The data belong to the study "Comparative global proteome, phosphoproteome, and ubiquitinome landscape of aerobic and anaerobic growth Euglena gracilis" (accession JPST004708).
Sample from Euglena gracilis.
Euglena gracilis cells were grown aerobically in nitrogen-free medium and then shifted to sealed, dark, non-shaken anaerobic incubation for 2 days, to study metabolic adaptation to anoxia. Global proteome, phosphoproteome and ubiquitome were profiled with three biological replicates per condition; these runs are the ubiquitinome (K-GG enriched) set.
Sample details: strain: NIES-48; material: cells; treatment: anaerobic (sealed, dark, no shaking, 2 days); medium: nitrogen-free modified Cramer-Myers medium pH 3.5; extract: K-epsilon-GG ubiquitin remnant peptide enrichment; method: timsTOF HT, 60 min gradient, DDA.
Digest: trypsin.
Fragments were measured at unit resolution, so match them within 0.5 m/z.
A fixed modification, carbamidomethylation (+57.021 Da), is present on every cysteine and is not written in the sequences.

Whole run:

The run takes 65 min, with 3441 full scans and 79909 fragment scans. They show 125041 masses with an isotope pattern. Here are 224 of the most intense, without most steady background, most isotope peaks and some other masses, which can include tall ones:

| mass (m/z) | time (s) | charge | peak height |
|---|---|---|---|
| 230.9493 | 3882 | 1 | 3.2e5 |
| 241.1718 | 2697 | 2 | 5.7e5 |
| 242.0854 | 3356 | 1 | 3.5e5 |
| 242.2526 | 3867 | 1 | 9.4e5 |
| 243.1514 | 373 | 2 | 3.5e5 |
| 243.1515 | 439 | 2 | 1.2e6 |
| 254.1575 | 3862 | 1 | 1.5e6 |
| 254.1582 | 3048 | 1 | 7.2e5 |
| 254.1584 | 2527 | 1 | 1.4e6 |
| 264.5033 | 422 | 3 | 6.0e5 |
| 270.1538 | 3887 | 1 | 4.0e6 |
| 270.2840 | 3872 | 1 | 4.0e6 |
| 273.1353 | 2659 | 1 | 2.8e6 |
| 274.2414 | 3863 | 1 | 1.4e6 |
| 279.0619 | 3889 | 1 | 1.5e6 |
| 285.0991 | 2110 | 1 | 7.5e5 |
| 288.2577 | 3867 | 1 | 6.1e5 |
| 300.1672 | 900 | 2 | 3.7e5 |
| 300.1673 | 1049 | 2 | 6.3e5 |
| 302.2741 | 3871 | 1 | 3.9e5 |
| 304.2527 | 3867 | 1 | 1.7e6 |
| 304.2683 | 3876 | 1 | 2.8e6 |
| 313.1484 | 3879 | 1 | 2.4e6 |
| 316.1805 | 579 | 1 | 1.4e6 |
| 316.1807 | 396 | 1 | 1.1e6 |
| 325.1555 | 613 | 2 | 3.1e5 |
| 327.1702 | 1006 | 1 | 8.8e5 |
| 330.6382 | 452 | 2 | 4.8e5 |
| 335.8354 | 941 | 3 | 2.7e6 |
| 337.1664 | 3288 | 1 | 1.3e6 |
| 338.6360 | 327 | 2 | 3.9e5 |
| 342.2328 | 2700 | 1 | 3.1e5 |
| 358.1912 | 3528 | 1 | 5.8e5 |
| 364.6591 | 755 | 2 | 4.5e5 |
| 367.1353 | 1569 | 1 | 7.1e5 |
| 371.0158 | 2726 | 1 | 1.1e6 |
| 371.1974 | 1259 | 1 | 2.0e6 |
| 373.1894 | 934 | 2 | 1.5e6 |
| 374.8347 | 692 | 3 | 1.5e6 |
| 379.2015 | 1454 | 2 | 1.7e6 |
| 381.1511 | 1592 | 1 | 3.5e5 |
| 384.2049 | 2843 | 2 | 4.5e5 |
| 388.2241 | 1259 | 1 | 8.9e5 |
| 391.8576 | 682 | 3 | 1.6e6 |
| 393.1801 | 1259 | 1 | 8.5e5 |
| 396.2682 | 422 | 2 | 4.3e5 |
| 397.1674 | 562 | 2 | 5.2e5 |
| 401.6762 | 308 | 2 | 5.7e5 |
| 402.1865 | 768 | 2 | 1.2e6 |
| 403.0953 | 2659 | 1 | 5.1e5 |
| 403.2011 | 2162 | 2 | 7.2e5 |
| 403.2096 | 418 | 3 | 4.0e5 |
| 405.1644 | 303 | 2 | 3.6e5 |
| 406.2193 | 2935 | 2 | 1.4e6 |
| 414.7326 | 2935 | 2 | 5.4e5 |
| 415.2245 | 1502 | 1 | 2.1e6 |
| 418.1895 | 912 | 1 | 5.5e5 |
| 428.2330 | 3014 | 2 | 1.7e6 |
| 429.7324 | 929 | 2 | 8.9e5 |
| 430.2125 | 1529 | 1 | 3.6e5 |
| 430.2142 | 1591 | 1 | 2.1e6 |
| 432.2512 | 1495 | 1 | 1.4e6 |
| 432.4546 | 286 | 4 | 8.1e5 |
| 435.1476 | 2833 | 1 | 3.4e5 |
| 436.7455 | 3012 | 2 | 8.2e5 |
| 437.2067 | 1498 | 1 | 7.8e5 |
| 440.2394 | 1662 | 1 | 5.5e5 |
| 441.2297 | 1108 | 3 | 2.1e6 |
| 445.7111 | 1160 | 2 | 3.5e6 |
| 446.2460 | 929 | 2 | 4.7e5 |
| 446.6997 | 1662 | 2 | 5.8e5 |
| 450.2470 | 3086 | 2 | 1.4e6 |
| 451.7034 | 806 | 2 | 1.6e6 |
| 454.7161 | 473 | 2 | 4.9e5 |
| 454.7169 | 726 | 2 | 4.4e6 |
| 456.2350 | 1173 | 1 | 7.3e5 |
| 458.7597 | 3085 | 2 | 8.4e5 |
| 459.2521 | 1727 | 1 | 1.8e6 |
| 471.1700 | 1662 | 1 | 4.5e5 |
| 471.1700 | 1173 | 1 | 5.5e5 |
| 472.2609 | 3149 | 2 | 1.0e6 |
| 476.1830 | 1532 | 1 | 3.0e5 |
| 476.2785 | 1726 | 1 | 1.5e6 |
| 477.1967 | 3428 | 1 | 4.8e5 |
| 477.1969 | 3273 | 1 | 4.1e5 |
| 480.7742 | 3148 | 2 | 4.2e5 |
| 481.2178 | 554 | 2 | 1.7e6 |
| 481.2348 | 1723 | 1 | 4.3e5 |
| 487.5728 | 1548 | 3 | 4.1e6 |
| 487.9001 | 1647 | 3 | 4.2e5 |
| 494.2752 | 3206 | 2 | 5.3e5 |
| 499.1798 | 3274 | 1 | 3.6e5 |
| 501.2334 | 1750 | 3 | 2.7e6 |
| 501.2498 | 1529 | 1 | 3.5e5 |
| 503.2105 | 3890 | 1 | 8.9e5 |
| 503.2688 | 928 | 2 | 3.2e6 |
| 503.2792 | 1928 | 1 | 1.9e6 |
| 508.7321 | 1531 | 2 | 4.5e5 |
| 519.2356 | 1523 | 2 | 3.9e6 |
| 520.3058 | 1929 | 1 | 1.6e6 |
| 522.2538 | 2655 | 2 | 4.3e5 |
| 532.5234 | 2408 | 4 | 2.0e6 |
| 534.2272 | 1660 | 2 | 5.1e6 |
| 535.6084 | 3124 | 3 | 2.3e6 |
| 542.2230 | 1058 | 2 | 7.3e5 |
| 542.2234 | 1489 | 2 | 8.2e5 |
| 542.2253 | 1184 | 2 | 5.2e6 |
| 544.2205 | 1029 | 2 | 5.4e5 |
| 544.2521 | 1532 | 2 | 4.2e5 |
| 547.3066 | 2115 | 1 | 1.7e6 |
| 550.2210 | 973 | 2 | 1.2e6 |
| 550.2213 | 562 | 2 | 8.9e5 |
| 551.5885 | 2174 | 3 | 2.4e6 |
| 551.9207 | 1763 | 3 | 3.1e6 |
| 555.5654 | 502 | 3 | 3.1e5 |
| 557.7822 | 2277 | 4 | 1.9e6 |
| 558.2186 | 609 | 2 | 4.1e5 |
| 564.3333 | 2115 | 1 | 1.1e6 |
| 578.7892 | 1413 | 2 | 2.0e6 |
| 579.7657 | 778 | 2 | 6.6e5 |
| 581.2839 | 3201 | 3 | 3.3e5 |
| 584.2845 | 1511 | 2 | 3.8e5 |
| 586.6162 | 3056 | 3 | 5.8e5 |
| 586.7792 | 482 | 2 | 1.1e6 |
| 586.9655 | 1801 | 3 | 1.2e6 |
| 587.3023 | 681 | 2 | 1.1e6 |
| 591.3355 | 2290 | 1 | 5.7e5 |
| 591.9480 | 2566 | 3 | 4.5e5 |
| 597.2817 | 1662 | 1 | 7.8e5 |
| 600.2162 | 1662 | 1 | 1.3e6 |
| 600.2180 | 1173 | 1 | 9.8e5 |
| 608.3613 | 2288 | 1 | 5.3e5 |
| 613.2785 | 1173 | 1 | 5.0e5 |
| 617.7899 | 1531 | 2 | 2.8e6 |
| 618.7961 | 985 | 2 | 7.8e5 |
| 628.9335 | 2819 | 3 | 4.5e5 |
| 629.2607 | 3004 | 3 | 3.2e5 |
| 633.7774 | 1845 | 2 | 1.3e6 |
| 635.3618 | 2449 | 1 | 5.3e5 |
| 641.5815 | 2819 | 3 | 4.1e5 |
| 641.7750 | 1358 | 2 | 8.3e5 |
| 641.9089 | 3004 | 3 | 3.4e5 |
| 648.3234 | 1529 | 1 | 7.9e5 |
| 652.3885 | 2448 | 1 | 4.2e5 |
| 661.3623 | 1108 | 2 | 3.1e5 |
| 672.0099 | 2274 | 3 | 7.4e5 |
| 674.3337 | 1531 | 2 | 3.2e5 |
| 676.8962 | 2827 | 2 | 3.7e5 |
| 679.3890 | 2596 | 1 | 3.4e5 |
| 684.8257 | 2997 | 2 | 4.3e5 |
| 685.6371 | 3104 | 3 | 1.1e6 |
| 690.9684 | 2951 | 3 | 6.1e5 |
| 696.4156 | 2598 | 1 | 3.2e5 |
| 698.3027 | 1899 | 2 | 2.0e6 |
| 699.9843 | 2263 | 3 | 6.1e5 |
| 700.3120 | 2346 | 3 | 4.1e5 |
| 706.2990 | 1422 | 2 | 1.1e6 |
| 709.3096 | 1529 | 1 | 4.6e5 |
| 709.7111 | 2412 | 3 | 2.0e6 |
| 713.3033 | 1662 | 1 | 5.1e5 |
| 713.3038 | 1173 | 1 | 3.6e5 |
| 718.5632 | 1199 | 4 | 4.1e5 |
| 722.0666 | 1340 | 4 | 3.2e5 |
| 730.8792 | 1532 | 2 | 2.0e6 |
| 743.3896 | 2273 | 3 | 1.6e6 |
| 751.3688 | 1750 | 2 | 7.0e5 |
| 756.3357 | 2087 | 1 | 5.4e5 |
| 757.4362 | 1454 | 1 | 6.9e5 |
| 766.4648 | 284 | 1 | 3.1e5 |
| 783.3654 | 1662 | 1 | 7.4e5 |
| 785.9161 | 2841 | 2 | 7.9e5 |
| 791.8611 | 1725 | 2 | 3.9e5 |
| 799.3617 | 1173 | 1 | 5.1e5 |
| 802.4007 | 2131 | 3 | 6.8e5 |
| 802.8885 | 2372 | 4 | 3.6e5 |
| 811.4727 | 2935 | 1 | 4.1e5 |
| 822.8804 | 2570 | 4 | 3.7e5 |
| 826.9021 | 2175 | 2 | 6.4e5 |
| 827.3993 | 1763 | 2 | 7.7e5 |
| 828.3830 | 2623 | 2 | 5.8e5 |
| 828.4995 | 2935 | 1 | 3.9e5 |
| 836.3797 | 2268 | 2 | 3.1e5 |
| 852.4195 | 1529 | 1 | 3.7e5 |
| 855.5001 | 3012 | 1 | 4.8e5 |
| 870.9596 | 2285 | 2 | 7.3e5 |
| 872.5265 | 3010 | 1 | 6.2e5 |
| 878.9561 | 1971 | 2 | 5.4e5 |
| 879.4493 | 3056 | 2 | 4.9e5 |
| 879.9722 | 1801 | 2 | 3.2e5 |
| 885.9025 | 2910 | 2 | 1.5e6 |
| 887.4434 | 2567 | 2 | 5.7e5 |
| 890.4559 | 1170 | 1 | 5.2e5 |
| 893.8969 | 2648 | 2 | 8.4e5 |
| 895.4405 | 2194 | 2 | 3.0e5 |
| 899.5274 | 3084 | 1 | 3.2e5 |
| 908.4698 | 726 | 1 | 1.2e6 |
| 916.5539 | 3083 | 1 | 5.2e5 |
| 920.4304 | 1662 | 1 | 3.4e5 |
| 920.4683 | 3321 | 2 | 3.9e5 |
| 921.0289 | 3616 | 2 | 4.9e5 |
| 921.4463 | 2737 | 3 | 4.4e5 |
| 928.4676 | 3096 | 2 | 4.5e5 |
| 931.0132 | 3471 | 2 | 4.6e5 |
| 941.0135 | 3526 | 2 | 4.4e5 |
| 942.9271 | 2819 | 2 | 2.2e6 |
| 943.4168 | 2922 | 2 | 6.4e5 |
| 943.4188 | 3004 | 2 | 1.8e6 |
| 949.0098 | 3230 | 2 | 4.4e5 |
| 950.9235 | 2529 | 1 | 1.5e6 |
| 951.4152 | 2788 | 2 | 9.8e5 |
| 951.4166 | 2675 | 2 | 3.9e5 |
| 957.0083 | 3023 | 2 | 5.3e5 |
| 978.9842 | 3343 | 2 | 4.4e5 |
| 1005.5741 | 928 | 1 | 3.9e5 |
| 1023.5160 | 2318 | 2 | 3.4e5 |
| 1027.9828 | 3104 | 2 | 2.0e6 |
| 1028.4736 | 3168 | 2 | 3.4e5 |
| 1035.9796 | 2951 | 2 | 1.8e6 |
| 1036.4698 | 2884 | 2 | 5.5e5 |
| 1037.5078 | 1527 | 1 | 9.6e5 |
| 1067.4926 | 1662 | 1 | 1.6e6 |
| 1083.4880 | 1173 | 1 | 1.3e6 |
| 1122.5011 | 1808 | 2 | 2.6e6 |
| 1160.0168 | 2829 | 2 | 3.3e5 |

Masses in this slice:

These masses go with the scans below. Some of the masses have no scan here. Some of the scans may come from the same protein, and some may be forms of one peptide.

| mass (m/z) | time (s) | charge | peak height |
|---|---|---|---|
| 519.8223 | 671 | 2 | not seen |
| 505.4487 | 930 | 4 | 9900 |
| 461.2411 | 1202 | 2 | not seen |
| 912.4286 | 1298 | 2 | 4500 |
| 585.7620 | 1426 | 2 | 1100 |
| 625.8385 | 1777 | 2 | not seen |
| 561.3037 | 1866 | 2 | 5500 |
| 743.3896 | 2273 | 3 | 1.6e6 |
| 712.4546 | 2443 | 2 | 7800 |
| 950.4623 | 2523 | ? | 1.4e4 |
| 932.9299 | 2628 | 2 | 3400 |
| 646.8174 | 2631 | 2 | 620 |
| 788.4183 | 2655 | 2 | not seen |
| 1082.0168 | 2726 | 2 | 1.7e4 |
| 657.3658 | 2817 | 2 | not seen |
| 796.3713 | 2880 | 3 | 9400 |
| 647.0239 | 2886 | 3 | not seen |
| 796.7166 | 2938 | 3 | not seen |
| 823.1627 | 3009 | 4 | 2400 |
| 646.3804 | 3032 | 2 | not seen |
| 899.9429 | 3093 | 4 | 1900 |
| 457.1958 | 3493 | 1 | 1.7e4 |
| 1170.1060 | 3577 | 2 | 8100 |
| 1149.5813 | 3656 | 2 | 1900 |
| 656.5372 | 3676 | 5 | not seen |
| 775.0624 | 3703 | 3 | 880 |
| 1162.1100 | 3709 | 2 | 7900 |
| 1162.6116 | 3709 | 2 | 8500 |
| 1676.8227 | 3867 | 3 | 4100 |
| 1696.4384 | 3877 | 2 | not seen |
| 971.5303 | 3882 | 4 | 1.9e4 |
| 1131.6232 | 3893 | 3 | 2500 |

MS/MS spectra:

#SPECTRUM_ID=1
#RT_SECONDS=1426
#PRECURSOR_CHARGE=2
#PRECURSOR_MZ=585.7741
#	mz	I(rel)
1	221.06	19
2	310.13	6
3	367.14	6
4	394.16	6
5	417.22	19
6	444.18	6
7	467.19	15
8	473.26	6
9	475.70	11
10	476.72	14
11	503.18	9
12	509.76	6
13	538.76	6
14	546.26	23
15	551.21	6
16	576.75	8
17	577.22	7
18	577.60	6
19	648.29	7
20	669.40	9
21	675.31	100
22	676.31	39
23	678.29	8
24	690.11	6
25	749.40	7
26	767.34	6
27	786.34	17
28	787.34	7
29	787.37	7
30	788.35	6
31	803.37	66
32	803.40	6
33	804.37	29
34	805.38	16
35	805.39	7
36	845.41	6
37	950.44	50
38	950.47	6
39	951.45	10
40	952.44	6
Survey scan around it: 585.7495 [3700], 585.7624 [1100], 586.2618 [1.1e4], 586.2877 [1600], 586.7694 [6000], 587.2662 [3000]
Top hit: GYFQEEIER
Confidence: 0.99
Fragment ions:
221.06  b2
417.22  y3
475.70  y7²⁺
546.26  y4
576.75  prec-H2O²⁺
675.31  y5
676.31  y5 13C
786.34  y6-NH3
787.34  y6-NH3 13C
803.37  y6
950.44  y7

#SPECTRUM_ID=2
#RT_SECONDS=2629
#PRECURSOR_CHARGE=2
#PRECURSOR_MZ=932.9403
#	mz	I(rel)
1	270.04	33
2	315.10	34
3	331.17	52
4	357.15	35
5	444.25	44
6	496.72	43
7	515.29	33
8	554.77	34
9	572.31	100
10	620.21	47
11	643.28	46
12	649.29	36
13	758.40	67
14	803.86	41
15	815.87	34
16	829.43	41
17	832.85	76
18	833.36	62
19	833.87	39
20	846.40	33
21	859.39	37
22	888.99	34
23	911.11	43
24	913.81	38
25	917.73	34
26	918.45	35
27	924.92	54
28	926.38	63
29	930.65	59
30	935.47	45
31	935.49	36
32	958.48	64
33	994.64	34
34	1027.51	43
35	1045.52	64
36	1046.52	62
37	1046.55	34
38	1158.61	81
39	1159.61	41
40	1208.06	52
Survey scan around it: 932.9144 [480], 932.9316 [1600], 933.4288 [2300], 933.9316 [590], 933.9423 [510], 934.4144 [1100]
Top hit: SLSDGCSLSEAWGAISPK
Confidence: 0.99
Fragment ions:
331.17  y3
444.25  y4
515.29  y5
572.31  y6
620.21  b6
758.40  y7
829.43  y8
832.85  y16²⁺
958.48  y9
1045.52  y10
1158.61  y11
1159.61  y11 13C

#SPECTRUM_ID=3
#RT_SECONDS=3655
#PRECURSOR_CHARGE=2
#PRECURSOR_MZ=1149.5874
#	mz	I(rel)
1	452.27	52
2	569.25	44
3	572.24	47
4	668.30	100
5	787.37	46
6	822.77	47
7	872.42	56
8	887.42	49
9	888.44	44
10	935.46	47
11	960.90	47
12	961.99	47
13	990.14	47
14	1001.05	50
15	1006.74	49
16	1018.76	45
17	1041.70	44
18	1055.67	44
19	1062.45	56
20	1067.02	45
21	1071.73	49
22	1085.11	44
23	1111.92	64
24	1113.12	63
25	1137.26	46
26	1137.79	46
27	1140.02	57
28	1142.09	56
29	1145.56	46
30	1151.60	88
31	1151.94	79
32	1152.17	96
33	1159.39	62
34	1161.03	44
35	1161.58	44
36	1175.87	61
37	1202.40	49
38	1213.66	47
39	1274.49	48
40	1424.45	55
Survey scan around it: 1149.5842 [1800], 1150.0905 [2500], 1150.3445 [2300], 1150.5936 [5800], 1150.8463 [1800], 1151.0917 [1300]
Top hit: APLIGFCGAPWTLFVYASEAK
Confidence: 0.20
Alternatives: TGQAPGFTYTDANKNKGITWK (confidence 0.20)
Fragment ions, taking the likeliest candidate:
452.27  b5
668.30  y6
887.42  b9

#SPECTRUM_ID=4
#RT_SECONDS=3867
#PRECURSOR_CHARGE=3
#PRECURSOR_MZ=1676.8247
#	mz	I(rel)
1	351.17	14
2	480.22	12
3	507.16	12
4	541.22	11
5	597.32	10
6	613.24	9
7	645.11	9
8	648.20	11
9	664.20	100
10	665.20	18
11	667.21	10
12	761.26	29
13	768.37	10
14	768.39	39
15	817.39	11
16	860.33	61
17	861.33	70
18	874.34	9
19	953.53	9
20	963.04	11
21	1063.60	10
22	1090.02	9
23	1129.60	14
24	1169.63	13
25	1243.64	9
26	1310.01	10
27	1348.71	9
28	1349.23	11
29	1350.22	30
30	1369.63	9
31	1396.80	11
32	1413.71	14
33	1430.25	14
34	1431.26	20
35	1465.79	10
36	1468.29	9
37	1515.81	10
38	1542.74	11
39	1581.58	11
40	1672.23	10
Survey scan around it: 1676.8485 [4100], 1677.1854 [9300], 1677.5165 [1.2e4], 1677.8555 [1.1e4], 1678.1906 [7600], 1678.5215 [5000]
Top hit: unknown

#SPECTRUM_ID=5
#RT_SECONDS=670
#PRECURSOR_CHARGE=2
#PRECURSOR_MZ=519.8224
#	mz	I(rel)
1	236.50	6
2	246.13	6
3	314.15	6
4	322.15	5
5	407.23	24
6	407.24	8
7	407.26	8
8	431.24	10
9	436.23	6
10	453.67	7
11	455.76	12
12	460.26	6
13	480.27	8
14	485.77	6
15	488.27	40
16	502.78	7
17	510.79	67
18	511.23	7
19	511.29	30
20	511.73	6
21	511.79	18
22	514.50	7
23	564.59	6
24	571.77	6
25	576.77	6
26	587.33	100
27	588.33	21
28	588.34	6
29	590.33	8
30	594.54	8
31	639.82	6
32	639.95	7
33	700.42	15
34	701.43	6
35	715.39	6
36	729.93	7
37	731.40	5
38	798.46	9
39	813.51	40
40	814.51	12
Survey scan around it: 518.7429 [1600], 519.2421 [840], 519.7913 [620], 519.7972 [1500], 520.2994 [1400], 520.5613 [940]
Top hit: QPLIVK(gg)AR
Confidence: 0.99
Fragment ions:
246.13  y2
322.15  b3-NH3
407.23  y6²⁺
455.76  y7²⁺
488.27  y3
510.79  prec-H2O²⁺
587.33  y4
588.33  y4 13C
700.42  y5
701.43  y5 13C
813.51  y6
814.51  y6 13C

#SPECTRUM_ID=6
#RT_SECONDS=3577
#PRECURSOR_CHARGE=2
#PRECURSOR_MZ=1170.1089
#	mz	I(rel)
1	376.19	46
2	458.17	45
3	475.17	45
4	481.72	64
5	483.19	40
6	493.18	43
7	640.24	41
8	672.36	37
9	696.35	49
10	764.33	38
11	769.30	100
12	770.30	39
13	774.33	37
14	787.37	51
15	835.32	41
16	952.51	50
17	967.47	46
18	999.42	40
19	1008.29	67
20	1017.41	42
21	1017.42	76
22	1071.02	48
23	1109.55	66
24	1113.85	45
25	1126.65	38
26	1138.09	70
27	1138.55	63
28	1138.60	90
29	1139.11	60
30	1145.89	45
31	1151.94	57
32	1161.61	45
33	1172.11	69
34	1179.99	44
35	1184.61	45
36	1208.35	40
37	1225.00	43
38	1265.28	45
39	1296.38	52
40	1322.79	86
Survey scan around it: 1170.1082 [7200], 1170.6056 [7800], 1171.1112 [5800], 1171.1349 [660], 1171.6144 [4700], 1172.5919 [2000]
Top hit: M(ox)PTFFETFPVILLDQNGVVR
Confidence: 0.90
Fragment ions:
475.17  b4-H2O
493.18  b4
640.24  b5
672.36  y6
769.30  b6
770.30  b6 13C
787.37  y7
999.42  b8-H2O
1017.42  b8
1126.65  y10
1322.79  y12

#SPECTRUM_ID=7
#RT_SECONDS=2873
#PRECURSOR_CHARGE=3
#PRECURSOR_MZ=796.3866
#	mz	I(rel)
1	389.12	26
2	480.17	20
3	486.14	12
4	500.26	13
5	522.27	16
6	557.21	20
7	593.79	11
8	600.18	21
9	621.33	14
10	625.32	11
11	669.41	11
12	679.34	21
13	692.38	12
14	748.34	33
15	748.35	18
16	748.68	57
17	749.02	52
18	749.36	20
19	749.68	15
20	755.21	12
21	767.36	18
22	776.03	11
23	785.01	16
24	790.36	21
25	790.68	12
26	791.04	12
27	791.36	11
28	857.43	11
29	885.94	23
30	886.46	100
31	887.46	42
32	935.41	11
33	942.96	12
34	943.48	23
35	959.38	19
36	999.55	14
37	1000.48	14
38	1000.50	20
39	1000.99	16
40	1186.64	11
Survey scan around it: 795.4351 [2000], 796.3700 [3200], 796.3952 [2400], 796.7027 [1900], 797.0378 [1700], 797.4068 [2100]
Top hit: SGPM(ox)NNGDGIATAWLGHAVFIDK
Confidence: 0.99
Fragment ions:
389.12  b4
486.14  b5-NH3
500.26  y9²⁺
522.27  y4
557.21  b12-H2O²⁺
600.18  b6-NH3
621.33  y5
679.34  y12²⁺
692.38  y6
748.68  y21³⁺
767.36  y22³⁺
790.36  prec-H2O³⁺
857.43  y16²⁺
885.94  y17²⁺
886.46  y8
887.46  y8 13C
943.48  y18²⁺
959.38  b10
999.55  y9
1000.50  y19²⁺

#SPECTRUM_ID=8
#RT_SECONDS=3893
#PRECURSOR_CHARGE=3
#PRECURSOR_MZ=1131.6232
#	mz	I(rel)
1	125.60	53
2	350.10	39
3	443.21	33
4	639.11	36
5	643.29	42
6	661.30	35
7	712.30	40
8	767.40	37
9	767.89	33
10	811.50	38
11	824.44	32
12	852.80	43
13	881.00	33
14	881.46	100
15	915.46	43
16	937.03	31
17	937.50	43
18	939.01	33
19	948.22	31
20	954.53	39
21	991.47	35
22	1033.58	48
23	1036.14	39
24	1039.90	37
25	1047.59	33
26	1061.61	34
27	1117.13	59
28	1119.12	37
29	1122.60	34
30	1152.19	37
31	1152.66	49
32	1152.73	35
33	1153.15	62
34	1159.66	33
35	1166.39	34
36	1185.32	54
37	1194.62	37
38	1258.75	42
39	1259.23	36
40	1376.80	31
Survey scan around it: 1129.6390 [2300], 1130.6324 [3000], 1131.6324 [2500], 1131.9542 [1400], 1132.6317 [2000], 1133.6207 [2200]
Top hit: TVELN(deam)RTSLYWGLLLIFVLAVLFSSYIFN
Confidence: 0.65
Fragment ions:
443.21  b4
643.29  y5
767.89  b13²⁺
824.44  b14²⁺
881.46  b15²⁺
937.50  b16²⁺
1117.13  b19²⁺
1153.15  b20²⁺
1258.75  b22²⁺

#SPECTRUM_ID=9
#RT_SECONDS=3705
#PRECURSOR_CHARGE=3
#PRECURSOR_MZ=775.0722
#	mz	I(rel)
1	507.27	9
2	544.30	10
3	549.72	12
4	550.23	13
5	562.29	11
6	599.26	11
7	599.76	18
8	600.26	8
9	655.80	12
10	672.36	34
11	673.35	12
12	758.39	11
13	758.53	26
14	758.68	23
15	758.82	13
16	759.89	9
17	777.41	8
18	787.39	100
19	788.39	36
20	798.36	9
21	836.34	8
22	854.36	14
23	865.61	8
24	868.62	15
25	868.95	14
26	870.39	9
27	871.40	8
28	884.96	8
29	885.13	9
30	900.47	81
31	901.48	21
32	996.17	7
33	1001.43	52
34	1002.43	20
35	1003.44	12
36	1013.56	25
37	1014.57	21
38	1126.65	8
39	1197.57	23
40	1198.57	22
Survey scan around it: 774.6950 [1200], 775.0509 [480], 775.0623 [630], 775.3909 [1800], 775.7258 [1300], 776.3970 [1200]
Compared with scan 6, this peptide measures about 16.01 Da lighter. Shared peaks include scan 6's y6, y7 and y10. Shifted by that mass: scan 6's b8 to 1001.43.
Top hit: MPTFFETFPVILLDQNGVVR
Confidence: 0.90
Fragment ions:
507.27  y9²⁺
544.30  y5
599.76  b10²⁺
655.80  b11²⁺
672.36  y6
673.35  y6 13C
787.39  y7
788.39  y7 13C
836.34  b7-H2O
854.36  b7
900.47  y8
901.48  y8 13C
1001.43  b8
1002.43  b8 13C
1013.56  y9
1126.65  y10
1197.57  b10
1198.57  b10 13C

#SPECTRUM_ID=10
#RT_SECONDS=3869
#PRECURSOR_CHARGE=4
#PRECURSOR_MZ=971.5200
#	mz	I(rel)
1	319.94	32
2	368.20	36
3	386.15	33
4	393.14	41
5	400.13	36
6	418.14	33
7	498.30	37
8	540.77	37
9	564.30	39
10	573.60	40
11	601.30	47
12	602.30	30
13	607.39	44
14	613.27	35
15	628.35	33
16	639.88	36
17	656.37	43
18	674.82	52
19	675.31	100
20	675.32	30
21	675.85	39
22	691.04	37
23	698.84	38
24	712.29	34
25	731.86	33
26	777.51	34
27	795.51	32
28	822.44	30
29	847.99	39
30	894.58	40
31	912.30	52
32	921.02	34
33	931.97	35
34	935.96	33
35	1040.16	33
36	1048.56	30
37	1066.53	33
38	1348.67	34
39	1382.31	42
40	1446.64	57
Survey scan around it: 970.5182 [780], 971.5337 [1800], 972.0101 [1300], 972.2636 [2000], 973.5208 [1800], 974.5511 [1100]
Top hit: ELTWVTGIILAILTVSFGVTGYSLPWDQVGYWAVK
Confidence: 0.60
Fragment ions:
822.44  y7
1048.56  y9-NH3
1348.67  y11

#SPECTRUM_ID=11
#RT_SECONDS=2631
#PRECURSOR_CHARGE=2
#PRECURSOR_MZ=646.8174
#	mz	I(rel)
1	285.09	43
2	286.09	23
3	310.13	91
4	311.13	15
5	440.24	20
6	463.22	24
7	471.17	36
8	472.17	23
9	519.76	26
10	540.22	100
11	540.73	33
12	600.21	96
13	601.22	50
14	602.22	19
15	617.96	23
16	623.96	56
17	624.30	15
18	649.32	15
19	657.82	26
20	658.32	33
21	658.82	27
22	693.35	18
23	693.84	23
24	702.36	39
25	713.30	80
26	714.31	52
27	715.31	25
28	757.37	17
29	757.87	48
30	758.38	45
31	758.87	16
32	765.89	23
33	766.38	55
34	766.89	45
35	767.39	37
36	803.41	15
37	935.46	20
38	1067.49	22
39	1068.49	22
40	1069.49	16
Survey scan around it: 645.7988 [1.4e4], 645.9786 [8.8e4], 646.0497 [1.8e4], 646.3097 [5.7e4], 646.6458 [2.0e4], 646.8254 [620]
Top hit: unassigned

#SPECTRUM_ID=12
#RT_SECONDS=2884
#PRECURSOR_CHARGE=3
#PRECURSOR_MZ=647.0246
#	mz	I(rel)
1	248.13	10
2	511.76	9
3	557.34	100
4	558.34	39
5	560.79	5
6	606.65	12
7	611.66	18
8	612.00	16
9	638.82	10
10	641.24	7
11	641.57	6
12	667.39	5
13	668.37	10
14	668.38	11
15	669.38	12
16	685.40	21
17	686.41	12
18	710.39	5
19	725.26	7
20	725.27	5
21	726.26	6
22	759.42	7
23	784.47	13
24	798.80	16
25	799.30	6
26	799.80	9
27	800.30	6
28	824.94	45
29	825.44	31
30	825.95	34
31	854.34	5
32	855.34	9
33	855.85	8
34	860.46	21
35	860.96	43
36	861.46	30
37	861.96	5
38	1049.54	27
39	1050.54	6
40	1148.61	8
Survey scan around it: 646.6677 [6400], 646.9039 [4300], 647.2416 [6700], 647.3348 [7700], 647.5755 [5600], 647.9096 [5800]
Top hit: unknown

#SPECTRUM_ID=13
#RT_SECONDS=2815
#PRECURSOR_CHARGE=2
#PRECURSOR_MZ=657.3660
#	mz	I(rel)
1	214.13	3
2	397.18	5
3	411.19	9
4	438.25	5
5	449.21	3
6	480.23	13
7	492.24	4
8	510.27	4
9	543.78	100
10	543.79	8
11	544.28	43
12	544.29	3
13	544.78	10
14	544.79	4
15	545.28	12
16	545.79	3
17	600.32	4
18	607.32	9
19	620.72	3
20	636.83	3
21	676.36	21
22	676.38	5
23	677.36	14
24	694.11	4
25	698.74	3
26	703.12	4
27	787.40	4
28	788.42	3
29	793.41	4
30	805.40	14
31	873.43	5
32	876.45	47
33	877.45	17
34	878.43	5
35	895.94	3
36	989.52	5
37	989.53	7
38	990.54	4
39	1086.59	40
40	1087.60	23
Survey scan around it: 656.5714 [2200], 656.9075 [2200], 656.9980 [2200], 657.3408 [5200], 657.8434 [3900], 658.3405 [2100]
Top hit: AGVPLAEPVWFK
Confidence: 0.99
Fragment ions:
438.25  b5
480.23  y3
492.24  b6-NH3
543.78  y9²⁺
676.36  y5
787.40  y6-H2O
805.40  y6
876.45  y7
877.45  y7 13C
989.53  y8
990.54  y8 13C
1086.59  y9
1087.60  y9 13C

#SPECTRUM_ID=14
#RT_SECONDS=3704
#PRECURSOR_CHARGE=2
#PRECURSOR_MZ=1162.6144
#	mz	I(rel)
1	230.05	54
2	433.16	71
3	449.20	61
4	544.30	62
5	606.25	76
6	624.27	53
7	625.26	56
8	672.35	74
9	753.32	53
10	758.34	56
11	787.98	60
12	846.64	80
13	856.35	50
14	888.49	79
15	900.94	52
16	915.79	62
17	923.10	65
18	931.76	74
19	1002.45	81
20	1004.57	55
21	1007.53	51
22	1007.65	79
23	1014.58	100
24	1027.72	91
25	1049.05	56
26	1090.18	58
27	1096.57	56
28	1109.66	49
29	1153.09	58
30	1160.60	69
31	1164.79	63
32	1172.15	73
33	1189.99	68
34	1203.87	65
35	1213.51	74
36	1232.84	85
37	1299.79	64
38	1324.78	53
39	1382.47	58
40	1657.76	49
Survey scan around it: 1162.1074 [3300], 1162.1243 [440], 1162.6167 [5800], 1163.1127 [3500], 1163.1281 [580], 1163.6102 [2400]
Top hit: MPTFFETFPVILLDQNGVVR isolated at M+1
Confidence: 0.75
Fragment ions:
544.30  y5
606.25  b5-H2O
624.27  b5
672.35  y6
753.32  b6
1096.57  y19²⁺
1153.09  prec-H2O²⁺

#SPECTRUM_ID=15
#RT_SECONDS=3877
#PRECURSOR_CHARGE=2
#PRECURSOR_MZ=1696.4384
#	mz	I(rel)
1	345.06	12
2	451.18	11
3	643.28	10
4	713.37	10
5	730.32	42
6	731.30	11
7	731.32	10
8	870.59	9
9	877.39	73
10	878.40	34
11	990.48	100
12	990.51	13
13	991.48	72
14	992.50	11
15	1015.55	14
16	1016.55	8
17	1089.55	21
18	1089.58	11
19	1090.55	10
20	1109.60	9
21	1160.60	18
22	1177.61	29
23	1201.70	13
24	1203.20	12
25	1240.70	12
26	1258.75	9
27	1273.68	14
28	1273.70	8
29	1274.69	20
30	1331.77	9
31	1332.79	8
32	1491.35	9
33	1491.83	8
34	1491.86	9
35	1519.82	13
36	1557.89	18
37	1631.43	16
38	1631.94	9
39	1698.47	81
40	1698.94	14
Top hit: TVELNRTSLYWGLLLIFVLAVLFSSYIFN
Confidence: 0.90
Fragment ions:
643.28  y5
713.37  b6
730.32  y6
731.30  y6 13C
877.39  y7
878.40  y7 13C
990.48  y8
1089.55  y9
1160.60  y10 or b10-NH3
1177.61  b10
1201.70  b21²⁺
1273.68  y11
1331.77  b23²⁺
1519.82  y13

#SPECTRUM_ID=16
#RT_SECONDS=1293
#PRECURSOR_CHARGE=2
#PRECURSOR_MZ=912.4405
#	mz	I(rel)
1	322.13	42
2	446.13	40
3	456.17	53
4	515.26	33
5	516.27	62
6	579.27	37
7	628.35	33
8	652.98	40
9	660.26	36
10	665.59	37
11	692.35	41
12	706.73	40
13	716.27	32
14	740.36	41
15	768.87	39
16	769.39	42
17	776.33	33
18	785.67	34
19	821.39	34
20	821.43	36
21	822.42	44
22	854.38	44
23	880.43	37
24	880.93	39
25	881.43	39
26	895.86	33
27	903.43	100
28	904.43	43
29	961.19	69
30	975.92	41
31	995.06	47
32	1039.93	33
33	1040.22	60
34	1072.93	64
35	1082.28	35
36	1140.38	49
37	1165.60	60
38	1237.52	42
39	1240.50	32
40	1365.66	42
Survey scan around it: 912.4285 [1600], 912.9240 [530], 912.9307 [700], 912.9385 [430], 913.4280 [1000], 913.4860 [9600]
Top hit: DGDGTITTK(gg)ELGTVM(ox)R
Confidence: 0.99
Fragment ions:
322.13  y2
446.13  b5
579.27  y5
660.26  b7
692.35  y6
740.36  y12²⁺
768.87  y13²⁺
821.43  y7
903.43  prec-H2O²⁺

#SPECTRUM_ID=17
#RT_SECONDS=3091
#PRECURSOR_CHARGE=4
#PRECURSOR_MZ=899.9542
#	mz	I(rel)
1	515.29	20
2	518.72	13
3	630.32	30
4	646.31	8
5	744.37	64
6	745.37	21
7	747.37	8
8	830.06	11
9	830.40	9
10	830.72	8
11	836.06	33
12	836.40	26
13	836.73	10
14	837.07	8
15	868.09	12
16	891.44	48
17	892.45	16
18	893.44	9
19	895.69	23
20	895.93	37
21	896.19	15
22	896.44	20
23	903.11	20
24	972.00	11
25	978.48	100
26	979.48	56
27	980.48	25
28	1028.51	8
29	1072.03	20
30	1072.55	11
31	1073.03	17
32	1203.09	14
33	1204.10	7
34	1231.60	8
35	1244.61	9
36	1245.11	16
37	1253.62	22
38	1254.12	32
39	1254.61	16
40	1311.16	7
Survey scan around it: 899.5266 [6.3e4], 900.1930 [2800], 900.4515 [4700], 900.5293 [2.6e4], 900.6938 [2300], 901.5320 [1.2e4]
Top hit: AESKYSIEQVGVTVRFFGGSFDTLSFNDPATVK
Confidence: 0.90
Fragment ions:
515.29  y5
518.72  b9²⁺
630.32  y6
646.31  b12²⁺
744.37  y7
745.37  y7 13C
836.06  b23³⁺
891.44  y8
892.45  y8 13C
895.69  prec-H2O⁴⁺
903.11  b25³⁺
972.00  b17²⁺ or y27-H2O³⁺
978.48  y9
979.48  y9 13C
1028.51  b19²⁺
1072.03  b20²⁺
1203.09  b22²⁺ or y22²⁺
1231.60  y23²⁺
1244.61  b23-H2O²⁺
1253.62  b23²⁺

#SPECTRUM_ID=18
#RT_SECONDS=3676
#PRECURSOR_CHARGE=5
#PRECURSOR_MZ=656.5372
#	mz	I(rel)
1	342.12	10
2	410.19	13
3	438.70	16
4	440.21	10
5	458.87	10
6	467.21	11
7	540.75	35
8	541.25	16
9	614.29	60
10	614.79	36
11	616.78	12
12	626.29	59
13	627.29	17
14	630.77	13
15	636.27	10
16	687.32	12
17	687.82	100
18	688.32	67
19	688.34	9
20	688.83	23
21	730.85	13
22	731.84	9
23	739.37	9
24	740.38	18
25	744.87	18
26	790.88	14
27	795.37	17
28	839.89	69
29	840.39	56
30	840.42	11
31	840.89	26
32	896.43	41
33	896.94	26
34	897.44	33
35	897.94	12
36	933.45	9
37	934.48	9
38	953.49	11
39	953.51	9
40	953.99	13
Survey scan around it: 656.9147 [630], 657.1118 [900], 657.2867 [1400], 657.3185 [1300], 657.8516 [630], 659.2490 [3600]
Top hit: SSPRGWFTFGHLSFALIFFFGHIWHGAR
Confidence: 0.99
Fragment ions:
410.19  b4-H2O or b7²⁺
438.70  y7²⁺
440.21  y4
467.21  b5-H2O or y8²⁺
540.75  y9²⁺
614.29  y10²⁺
626.29  y5
627.29  y5 13C
630.77  b11²⁺
687.32  b12²⁺
730.85  b13²⁺
739.37  y6
839.89  b15²⁺
896.43  b16²⁺
933.45  y8
953.99  y16²⁺

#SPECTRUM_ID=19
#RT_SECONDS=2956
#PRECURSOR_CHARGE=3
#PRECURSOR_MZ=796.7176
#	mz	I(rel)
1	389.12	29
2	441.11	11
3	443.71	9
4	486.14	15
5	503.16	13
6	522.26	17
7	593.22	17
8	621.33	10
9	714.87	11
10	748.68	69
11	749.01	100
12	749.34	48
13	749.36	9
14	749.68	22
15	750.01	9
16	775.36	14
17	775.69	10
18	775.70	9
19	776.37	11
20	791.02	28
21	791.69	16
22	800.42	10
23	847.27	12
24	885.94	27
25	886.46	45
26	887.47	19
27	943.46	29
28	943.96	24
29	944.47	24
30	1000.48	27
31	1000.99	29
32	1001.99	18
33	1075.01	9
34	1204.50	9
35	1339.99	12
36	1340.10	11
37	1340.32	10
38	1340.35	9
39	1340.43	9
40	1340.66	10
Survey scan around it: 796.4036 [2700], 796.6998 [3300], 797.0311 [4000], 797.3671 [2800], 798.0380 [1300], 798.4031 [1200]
Relative to scan 7, the neutral mass is about 0.99 Da heavier. Recurring here: that scan's b4, y4, y5, y8, y17²⁺, y18²⁺, y19²⁺ and y21³⁺.
Top hit: SGPM(ox)NN(deam)GDGIATAWLGHAVFIDK
Confidence: 0.80
Fragment ions:
389.12  b4
443.71  y8²⁺
486.14  b5-NH3
503.16  b5
522.26  y4
593.22  b13-H2O²⁺ or y10²⁺
621.33  y5
714.87  y13²⁺
749.01  y21³⁺
800.42  y15²⁺
847.27  b9
885.94  y17²⁺
886.46  y8
887.47  y8 13C
943.46  y18²⁺
1000.99  y19²⁺
1340.66  y12-NH3

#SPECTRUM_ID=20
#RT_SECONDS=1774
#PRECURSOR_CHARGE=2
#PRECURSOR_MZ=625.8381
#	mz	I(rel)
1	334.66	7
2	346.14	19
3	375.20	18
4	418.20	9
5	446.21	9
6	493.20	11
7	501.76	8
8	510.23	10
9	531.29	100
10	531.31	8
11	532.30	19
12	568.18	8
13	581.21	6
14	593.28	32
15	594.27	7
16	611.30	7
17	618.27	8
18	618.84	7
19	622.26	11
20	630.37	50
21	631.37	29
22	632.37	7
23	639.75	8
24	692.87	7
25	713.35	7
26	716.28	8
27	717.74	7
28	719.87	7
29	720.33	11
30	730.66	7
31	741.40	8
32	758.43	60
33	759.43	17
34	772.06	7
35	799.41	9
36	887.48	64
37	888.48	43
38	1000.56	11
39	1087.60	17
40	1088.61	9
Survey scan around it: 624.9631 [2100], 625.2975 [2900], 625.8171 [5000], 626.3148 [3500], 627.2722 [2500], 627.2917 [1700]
Top hit: YSIEQVGVTVR
Confidence: 0.99
Fragment ions:
346.14  b3-H2O
375.20  y3
493.20  b4
531.29  y5
593.28  a5
630.37  y6
720.33  b6
741.40  y7-NH3
758.43  y7
759.43  y7 13C
887.48  y8
888.48  y8 13C
1000.56  y9
1087.60  y10
1088.61  y10 13C

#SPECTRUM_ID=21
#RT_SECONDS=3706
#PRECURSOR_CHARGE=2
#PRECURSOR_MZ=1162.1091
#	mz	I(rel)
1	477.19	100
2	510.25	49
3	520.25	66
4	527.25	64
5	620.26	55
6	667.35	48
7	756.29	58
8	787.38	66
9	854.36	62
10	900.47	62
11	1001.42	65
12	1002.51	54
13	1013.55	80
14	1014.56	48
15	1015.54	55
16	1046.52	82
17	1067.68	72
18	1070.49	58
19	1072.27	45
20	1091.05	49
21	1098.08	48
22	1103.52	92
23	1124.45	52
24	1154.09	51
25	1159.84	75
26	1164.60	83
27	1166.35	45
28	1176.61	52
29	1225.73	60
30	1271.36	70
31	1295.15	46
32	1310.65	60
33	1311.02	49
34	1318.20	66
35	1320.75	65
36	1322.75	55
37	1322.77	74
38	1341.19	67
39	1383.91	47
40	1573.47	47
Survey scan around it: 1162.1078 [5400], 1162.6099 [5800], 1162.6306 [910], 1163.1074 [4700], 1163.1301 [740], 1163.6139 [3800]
The same neutral mass as scan 9, at another charge and at about the same time. The peaks in common include scan 9's b7, b8, y7, y8 and y9.
Top hit: MPTFFETFPVILLDQNGVVR
Confidence: 0.90
Fragment ions:
477.19  b4
787.38  y7
854.36  b7
900.47  y8
1001.42  b8
1013.55  y9
1014.56  y9 13C
1070.49  a9
1225.73  y11
1310.65  b11
1322.77  y12

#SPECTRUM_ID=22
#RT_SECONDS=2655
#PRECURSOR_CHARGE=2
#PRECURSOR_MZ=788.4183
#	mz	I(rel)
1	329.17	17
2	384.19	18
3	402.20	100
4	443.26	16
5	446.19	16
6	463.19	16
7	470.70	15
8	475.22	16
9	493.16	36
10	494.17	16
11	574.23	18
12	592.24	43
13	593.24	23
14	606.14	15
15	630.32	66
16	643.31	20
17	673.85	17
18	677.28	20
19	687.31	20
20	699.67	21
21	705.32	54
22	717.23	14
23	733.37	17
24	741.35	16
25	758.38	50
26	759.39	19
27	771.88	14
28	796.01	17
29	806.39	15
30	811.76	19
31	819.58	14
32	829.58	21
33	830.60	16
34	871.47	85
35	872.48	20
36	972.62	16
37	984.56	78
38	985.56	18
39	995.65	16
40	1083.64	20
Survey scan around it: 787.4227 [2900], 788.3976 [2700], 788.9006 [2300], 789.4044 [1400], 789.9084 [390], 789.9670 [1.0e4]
Top hit: TEFDVIIQEVPSAK
Confidence: 0.99
Fragment ions:
384.19  y4-H2O
402.20  y4
475.22  b4-H2O
493.16  b4
494.17  b4 13C
574.23  b5-H2O
592.24  b5
630.32  y6
677.28  a6
687.31  b6-H2O
705.32  b6
741.35  y7-NH3
758.38  y7
759.39  y7 13C
871.47  y8
872.48  y8 13C
984.56  y9
985.56  y9 13C
1083.64  y10

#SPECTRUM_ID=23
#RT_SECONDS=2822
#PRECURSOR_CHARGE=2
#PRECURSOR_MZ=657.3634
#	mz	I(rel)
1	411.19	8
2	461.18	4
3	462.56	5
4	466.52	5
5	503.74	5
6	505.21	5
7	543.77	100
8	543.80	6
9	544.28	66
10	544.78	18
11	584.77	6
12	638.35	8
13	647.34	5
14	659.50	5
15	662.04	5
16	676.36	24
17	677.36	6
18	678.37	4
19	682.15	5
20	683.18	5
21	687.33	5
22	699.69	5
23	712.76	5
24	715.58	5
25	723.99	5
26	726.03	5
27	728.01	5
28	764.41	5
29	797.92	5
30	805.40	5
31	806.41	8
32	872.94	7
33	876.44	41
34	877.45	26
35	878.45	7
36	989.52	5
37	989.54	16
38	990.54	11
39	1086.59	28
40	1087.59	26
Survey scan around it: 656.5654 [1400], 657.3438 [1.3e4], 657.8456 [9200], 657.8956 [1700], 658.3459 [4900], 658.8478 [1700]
The same precursor as scan 13 and at about the same time. The peaks in common include scan 13's y5, y6, y7, y8, y9 and y9²⁺.
Top hit: AGVPLAEPVWFK
Confidence: 0.90
Fragment ions:
543.77  y9²⁺
638.35  b7
676.36  y5
677.36  y5 13C
805.40  y6
806.41  a9
876.44  y7
877.45  y7 13C
989.54  y8
990.54  y8 13C
1086.59  y9

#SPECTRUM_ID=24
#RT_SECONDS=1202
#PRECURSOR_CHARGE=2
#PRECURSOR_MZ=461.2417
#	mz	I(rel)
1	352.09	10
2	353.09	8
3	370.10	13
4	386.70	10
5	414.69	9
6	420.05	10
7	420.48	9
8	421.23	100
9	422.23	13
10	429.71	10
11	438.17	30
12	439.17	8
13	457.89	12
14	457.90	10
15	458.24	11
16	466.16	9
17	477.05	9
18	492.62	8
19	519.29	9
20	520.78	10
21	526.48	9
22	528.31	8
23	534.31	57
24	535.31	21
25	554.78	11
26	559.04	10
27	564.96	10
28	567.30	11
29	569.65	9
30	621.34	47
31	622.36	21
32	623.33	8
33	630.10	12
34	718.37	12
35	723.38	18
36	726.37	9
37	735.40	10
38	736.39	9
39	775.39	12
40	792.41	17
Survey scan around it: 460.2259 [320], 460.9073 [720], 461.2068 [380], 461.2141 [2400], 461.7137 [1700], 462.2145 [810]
Top hit: EGNSLFVR
Confidence: 0.99
Fragment ions:
370.10  b4-H2O
421.23  y3
422.23  y3 13C
534.31  y4
535.31  y4 13C
621.34  y5
622.36  y5 13C
718.37  y6-NH3
735.40  y6
775.39  y7-NH3
792.41  y7

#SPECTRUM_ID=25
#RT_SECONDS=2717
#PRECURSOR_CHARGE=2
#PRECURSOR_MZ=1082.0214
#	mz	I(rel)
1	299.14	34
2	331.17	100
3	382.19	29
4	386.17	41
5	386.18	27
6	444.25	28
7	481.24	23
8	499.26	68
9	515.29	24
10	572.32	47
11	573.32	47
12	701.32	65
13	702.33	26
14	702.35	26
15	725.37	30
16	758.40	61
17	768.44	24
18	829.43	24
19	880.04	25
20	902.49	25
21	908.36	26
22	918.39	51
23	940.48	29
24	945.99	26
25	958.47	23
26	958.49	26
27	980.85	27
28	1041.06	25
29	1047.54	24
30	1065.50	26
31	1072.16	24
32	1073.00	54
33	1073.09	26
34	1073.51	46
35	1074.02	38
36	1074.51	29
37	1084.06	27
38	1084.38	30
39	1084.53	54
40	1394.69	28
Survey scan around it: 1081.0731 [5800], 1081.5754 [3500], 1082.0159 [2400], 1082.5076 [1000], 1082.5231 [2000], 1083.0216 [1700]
Against scan 2, the neutral mass is about 298.16 Da heavier. The peaks in common include that scan's y3, y4, y5, y6, y7, y8 and y9. Moved by the same mass: scan 2's b6 to 918.39 (b9 here).
Top hit: VQASLSDGCSLSEAWGAISPK
Confidence: 0.99
Fragment ions:
299.14  b3
331.17  y3
386.17  b4
444.25  y4
481.24  b5-H2O
499.26  b5
515.29  y5
572.32  y6
701.32  b7
702.33  b7 13C
758.40  y7
829.43  y8
918.39  b9
940.48  y9-H2O
958.49  y9
1073.00  prec-H2O²⁺

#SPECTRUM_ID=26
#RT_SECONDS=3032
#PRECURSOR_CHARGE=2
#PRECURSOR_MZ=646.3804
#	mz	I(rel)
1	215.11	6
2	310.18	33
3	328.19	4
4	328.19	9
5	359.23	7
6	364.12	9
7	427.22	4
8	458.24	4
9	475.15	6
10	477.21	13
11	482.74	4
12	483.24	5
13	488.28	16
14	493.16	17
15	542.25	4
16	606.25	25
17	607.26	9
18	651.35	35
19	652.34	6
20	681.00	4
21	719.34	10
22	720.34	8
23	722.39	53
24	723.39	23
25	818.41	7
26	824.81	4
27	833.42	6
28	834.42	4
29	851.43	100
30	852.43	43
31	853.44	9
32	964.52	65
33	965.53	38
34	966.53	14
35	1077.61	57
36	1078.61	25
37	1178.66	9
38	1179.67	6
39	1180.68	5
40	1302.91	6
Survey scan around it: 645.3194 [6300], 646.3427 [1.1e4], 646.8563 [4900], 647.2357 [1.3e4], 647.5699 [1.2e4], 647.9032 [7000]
Top hit: ITLLEAYELVK
Confidence: 0.99
Fragment ions:
215.11  b2
310.18  b3-H2O
328.19  b3
359.23  y3
483.24  y8²⁺
488.28  y4
542.25  a5
651.35  y5
652.34  y5 13C
722.39  y6
723.39  y6 13C
833.42  y7-H2O
851.43  y7
852.43  y7 13C
964.52  y8
965.53  y8 13C
1077.61  y9
1078.61  y9 13C
1178.66  y10
1179.67  y10 13C

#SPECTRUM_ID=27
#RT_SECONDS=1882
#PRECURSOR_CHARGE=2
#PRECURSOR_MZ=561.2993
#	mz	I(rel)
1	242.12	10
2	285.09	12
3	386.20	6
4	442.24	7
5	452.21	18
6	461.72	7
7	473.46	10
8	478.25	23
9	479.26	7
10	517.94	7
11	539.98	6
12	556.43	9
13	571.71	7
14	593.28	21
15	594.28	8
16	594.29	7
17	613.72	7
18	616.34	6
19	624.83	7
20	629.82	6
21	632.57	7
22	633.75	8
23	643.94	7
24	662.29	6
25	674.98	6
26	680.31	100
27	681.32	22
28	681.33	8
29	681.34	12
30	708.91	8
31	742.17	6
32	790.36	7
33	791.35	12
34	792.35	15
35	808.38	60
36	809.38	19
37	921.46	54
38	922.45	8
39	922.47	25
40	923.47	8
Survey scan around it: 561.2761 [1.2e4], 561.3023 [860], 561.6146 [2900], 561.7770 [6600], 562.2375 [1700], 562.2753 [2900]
Top hit: SILQSDGVFR
Confidence: 0.99
Fragment ions:
442.24  b4
452.21  y8-H2O²⁺
478.25  y4
479.26  y4 13C
517.94  y9²⁺
593.28  y5
594.28  y5 13C
616.34  a6
662.29  y6-H2O
680.31  y6
681.32  y6 13C
790.36  y7-H2O
791.35  y7-NH3
808.38  y7
809.38  y7 13C
921.46  y8
922.45  y8 13C

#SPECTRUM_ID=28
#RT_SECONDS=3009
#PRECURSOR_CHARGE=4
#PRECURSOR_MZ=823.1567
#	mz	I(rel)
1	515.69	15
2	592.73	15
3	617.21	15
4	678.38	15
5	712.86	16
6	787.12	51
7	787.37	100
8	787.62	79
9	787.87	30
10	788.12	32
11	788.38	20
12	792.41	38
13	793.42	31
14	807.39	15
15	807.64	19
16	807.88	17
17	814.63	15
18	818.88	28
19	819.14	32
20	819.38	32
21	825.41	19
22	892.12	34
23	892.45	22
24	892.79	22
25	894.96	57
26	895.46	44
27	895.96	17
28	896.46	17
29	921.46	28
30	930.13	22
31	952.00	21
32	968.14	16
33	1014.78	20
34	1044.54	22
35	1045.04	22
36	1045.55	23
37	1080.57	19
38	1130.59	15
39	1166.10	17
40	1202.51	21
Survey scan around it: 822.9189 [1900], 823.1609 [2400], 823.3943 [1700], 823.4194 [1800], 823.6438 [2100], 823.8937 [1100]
Top hit: SGPM(ox)NNGDGIATAWLGHAVFIDKEGNSLFVR
Confidence: 0.90
Fragment ions:
617.21  b6
712.86  y12²⁺
792.41  y7
818.88  prec-H2O⁴⁺
892.12  y25³⁺
894.96  y16²⁺
921.46  y8
930.13  y26³⁺
952.00  y17²⁺
968.14  y27³⁺
1044.54  y18²⁺
1080.57  y19²⁺
1130.59  y20²⁺
1166.10  y21²⁺
1202.51  b13

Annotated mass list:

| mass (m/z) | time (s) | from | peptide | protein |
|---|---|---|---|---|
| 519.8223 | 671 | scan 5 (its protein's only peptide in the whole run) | QPLIVK(gg)AR | 60S large subunit ribosomal protein uL15 variant 2 (A0A7L5NWQ3) (rests on one peptide) |
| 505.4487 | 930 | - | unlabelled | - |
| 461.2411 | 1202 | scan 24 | EGNSLFVR | psbB |
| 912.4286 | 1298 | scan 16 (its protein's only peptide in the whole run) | DGDGTITTK(gg)ELGTVM(ox)R | Calmodulin (P11118) (rests on one peptide) |
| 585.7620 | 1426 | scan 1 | GYFQEEIER | psbB |
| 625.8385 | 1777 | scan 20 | YSIEQVGVTVR | psbB |
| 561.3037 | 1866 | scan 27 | SILQSDGVFR | psbB |
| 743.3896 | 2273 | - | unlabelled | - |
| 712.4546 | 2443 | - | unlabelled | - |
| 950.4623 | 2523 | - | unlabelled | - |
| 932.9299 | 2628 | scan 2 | SLSDGCSLSEAWGAISPK | psbB |
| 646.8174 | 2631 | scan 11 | unlabelled | - |
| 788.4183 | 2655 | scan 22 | TEFDVIIQEVPSAK | rpl12 |
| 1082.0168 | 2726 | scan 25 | VQASLSDGCSLSEAWGAISPK | psbB |
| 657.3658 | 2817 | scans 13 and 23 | AGVPLAEPVWFK | Chloroplast light-harvesting complex II protein Lhcbm6 (A4QPI3) |
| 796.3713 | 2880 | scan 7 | SGPM(ox)NNGDGIATAWLGHAVFIDK | psbB |
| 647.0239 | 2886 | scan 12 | unlabelled | - |
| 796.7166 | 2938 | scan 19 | SGPM(ox)NN(deam)GDGIATAWLGHAVFIDK (uncertain) | psbB, if the peptide is right |
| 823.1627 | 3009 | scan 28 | SGPM(ox)NNGDGIATAWLGHAVFIDKEGNSLFVR | psbB |
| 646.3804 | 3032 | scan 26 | ITLLEAYELVK | rpl12 |
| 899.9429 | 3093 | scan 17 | AESKYSIEQVGVTVRFFGGSFDTLSFNDPATVK | psbB |
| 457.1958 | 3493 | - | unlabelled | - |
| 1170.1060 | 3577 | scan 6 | M(ox)PTFFETFPVILLDQNGVVR | psbB |
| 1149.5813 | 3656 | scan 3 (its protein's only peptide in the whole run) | APLIGFCGAPWTLFVYASEAK (only a guess) | Plastid uroporphyrinogen decarboxylase isoform 3 (A0A1L3A426), if the peptide is right (rests on one peptide) |
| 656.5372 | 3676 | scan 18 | SSPRGWFTFGHLSFALIFFFGHIWHGAR | psbB |
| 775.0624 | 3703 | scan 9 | MPTFFETFPVILLDQNGVVR | psbB |
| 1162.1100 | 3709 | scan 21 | MPTFFETFPVILLDQNGVVR | psbB |
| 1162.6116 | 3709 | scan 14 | MPTFFETFPVILLDQNGVVR isolated at M+1 (uncertain) | psbB, if the peptide is right |
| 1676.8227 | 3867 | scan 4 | unlabelled | - |
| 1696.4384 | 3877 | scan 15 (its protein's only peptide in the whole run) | TVELNRTSLYWGLLLIFVLAVLFSSYIFN | psbL (rests on one peptide) |
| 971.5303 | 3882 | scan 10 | ELTWVTGIILAILTVSFGVTGYSLPWDQVGYWAVK (uncertain) | petB, if the peptide is right |
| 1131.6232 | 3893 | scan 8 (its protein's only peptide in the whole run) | TVELN(deam)RTSLYWGLLLIFVLAVLFSSYIFN (uncertain) | psbL, if the peptide is right (rests on one peptide) |

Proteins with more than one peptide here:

- Scans 1, 2, 6, 7, 9, 17, 18, 20, 21, 24, 25, 27 and 28: 11 peptides of Photosystem II CP47 reaction center protein (psbB, P14813, Euglena gracilis). These scans cover residues 278-286, 288-308, 327-357, 359-378, 386-418 and 435-472 of its 508 residues. Scans 14 and 19 may belong here too.
- Scans 22 and 26: 2 peptides of Large ribosomal subunit protein bL12c (rpl12, P31915, Euglena gracilis). These scans cover residues 15-25 and 62-75 of its 131 residues.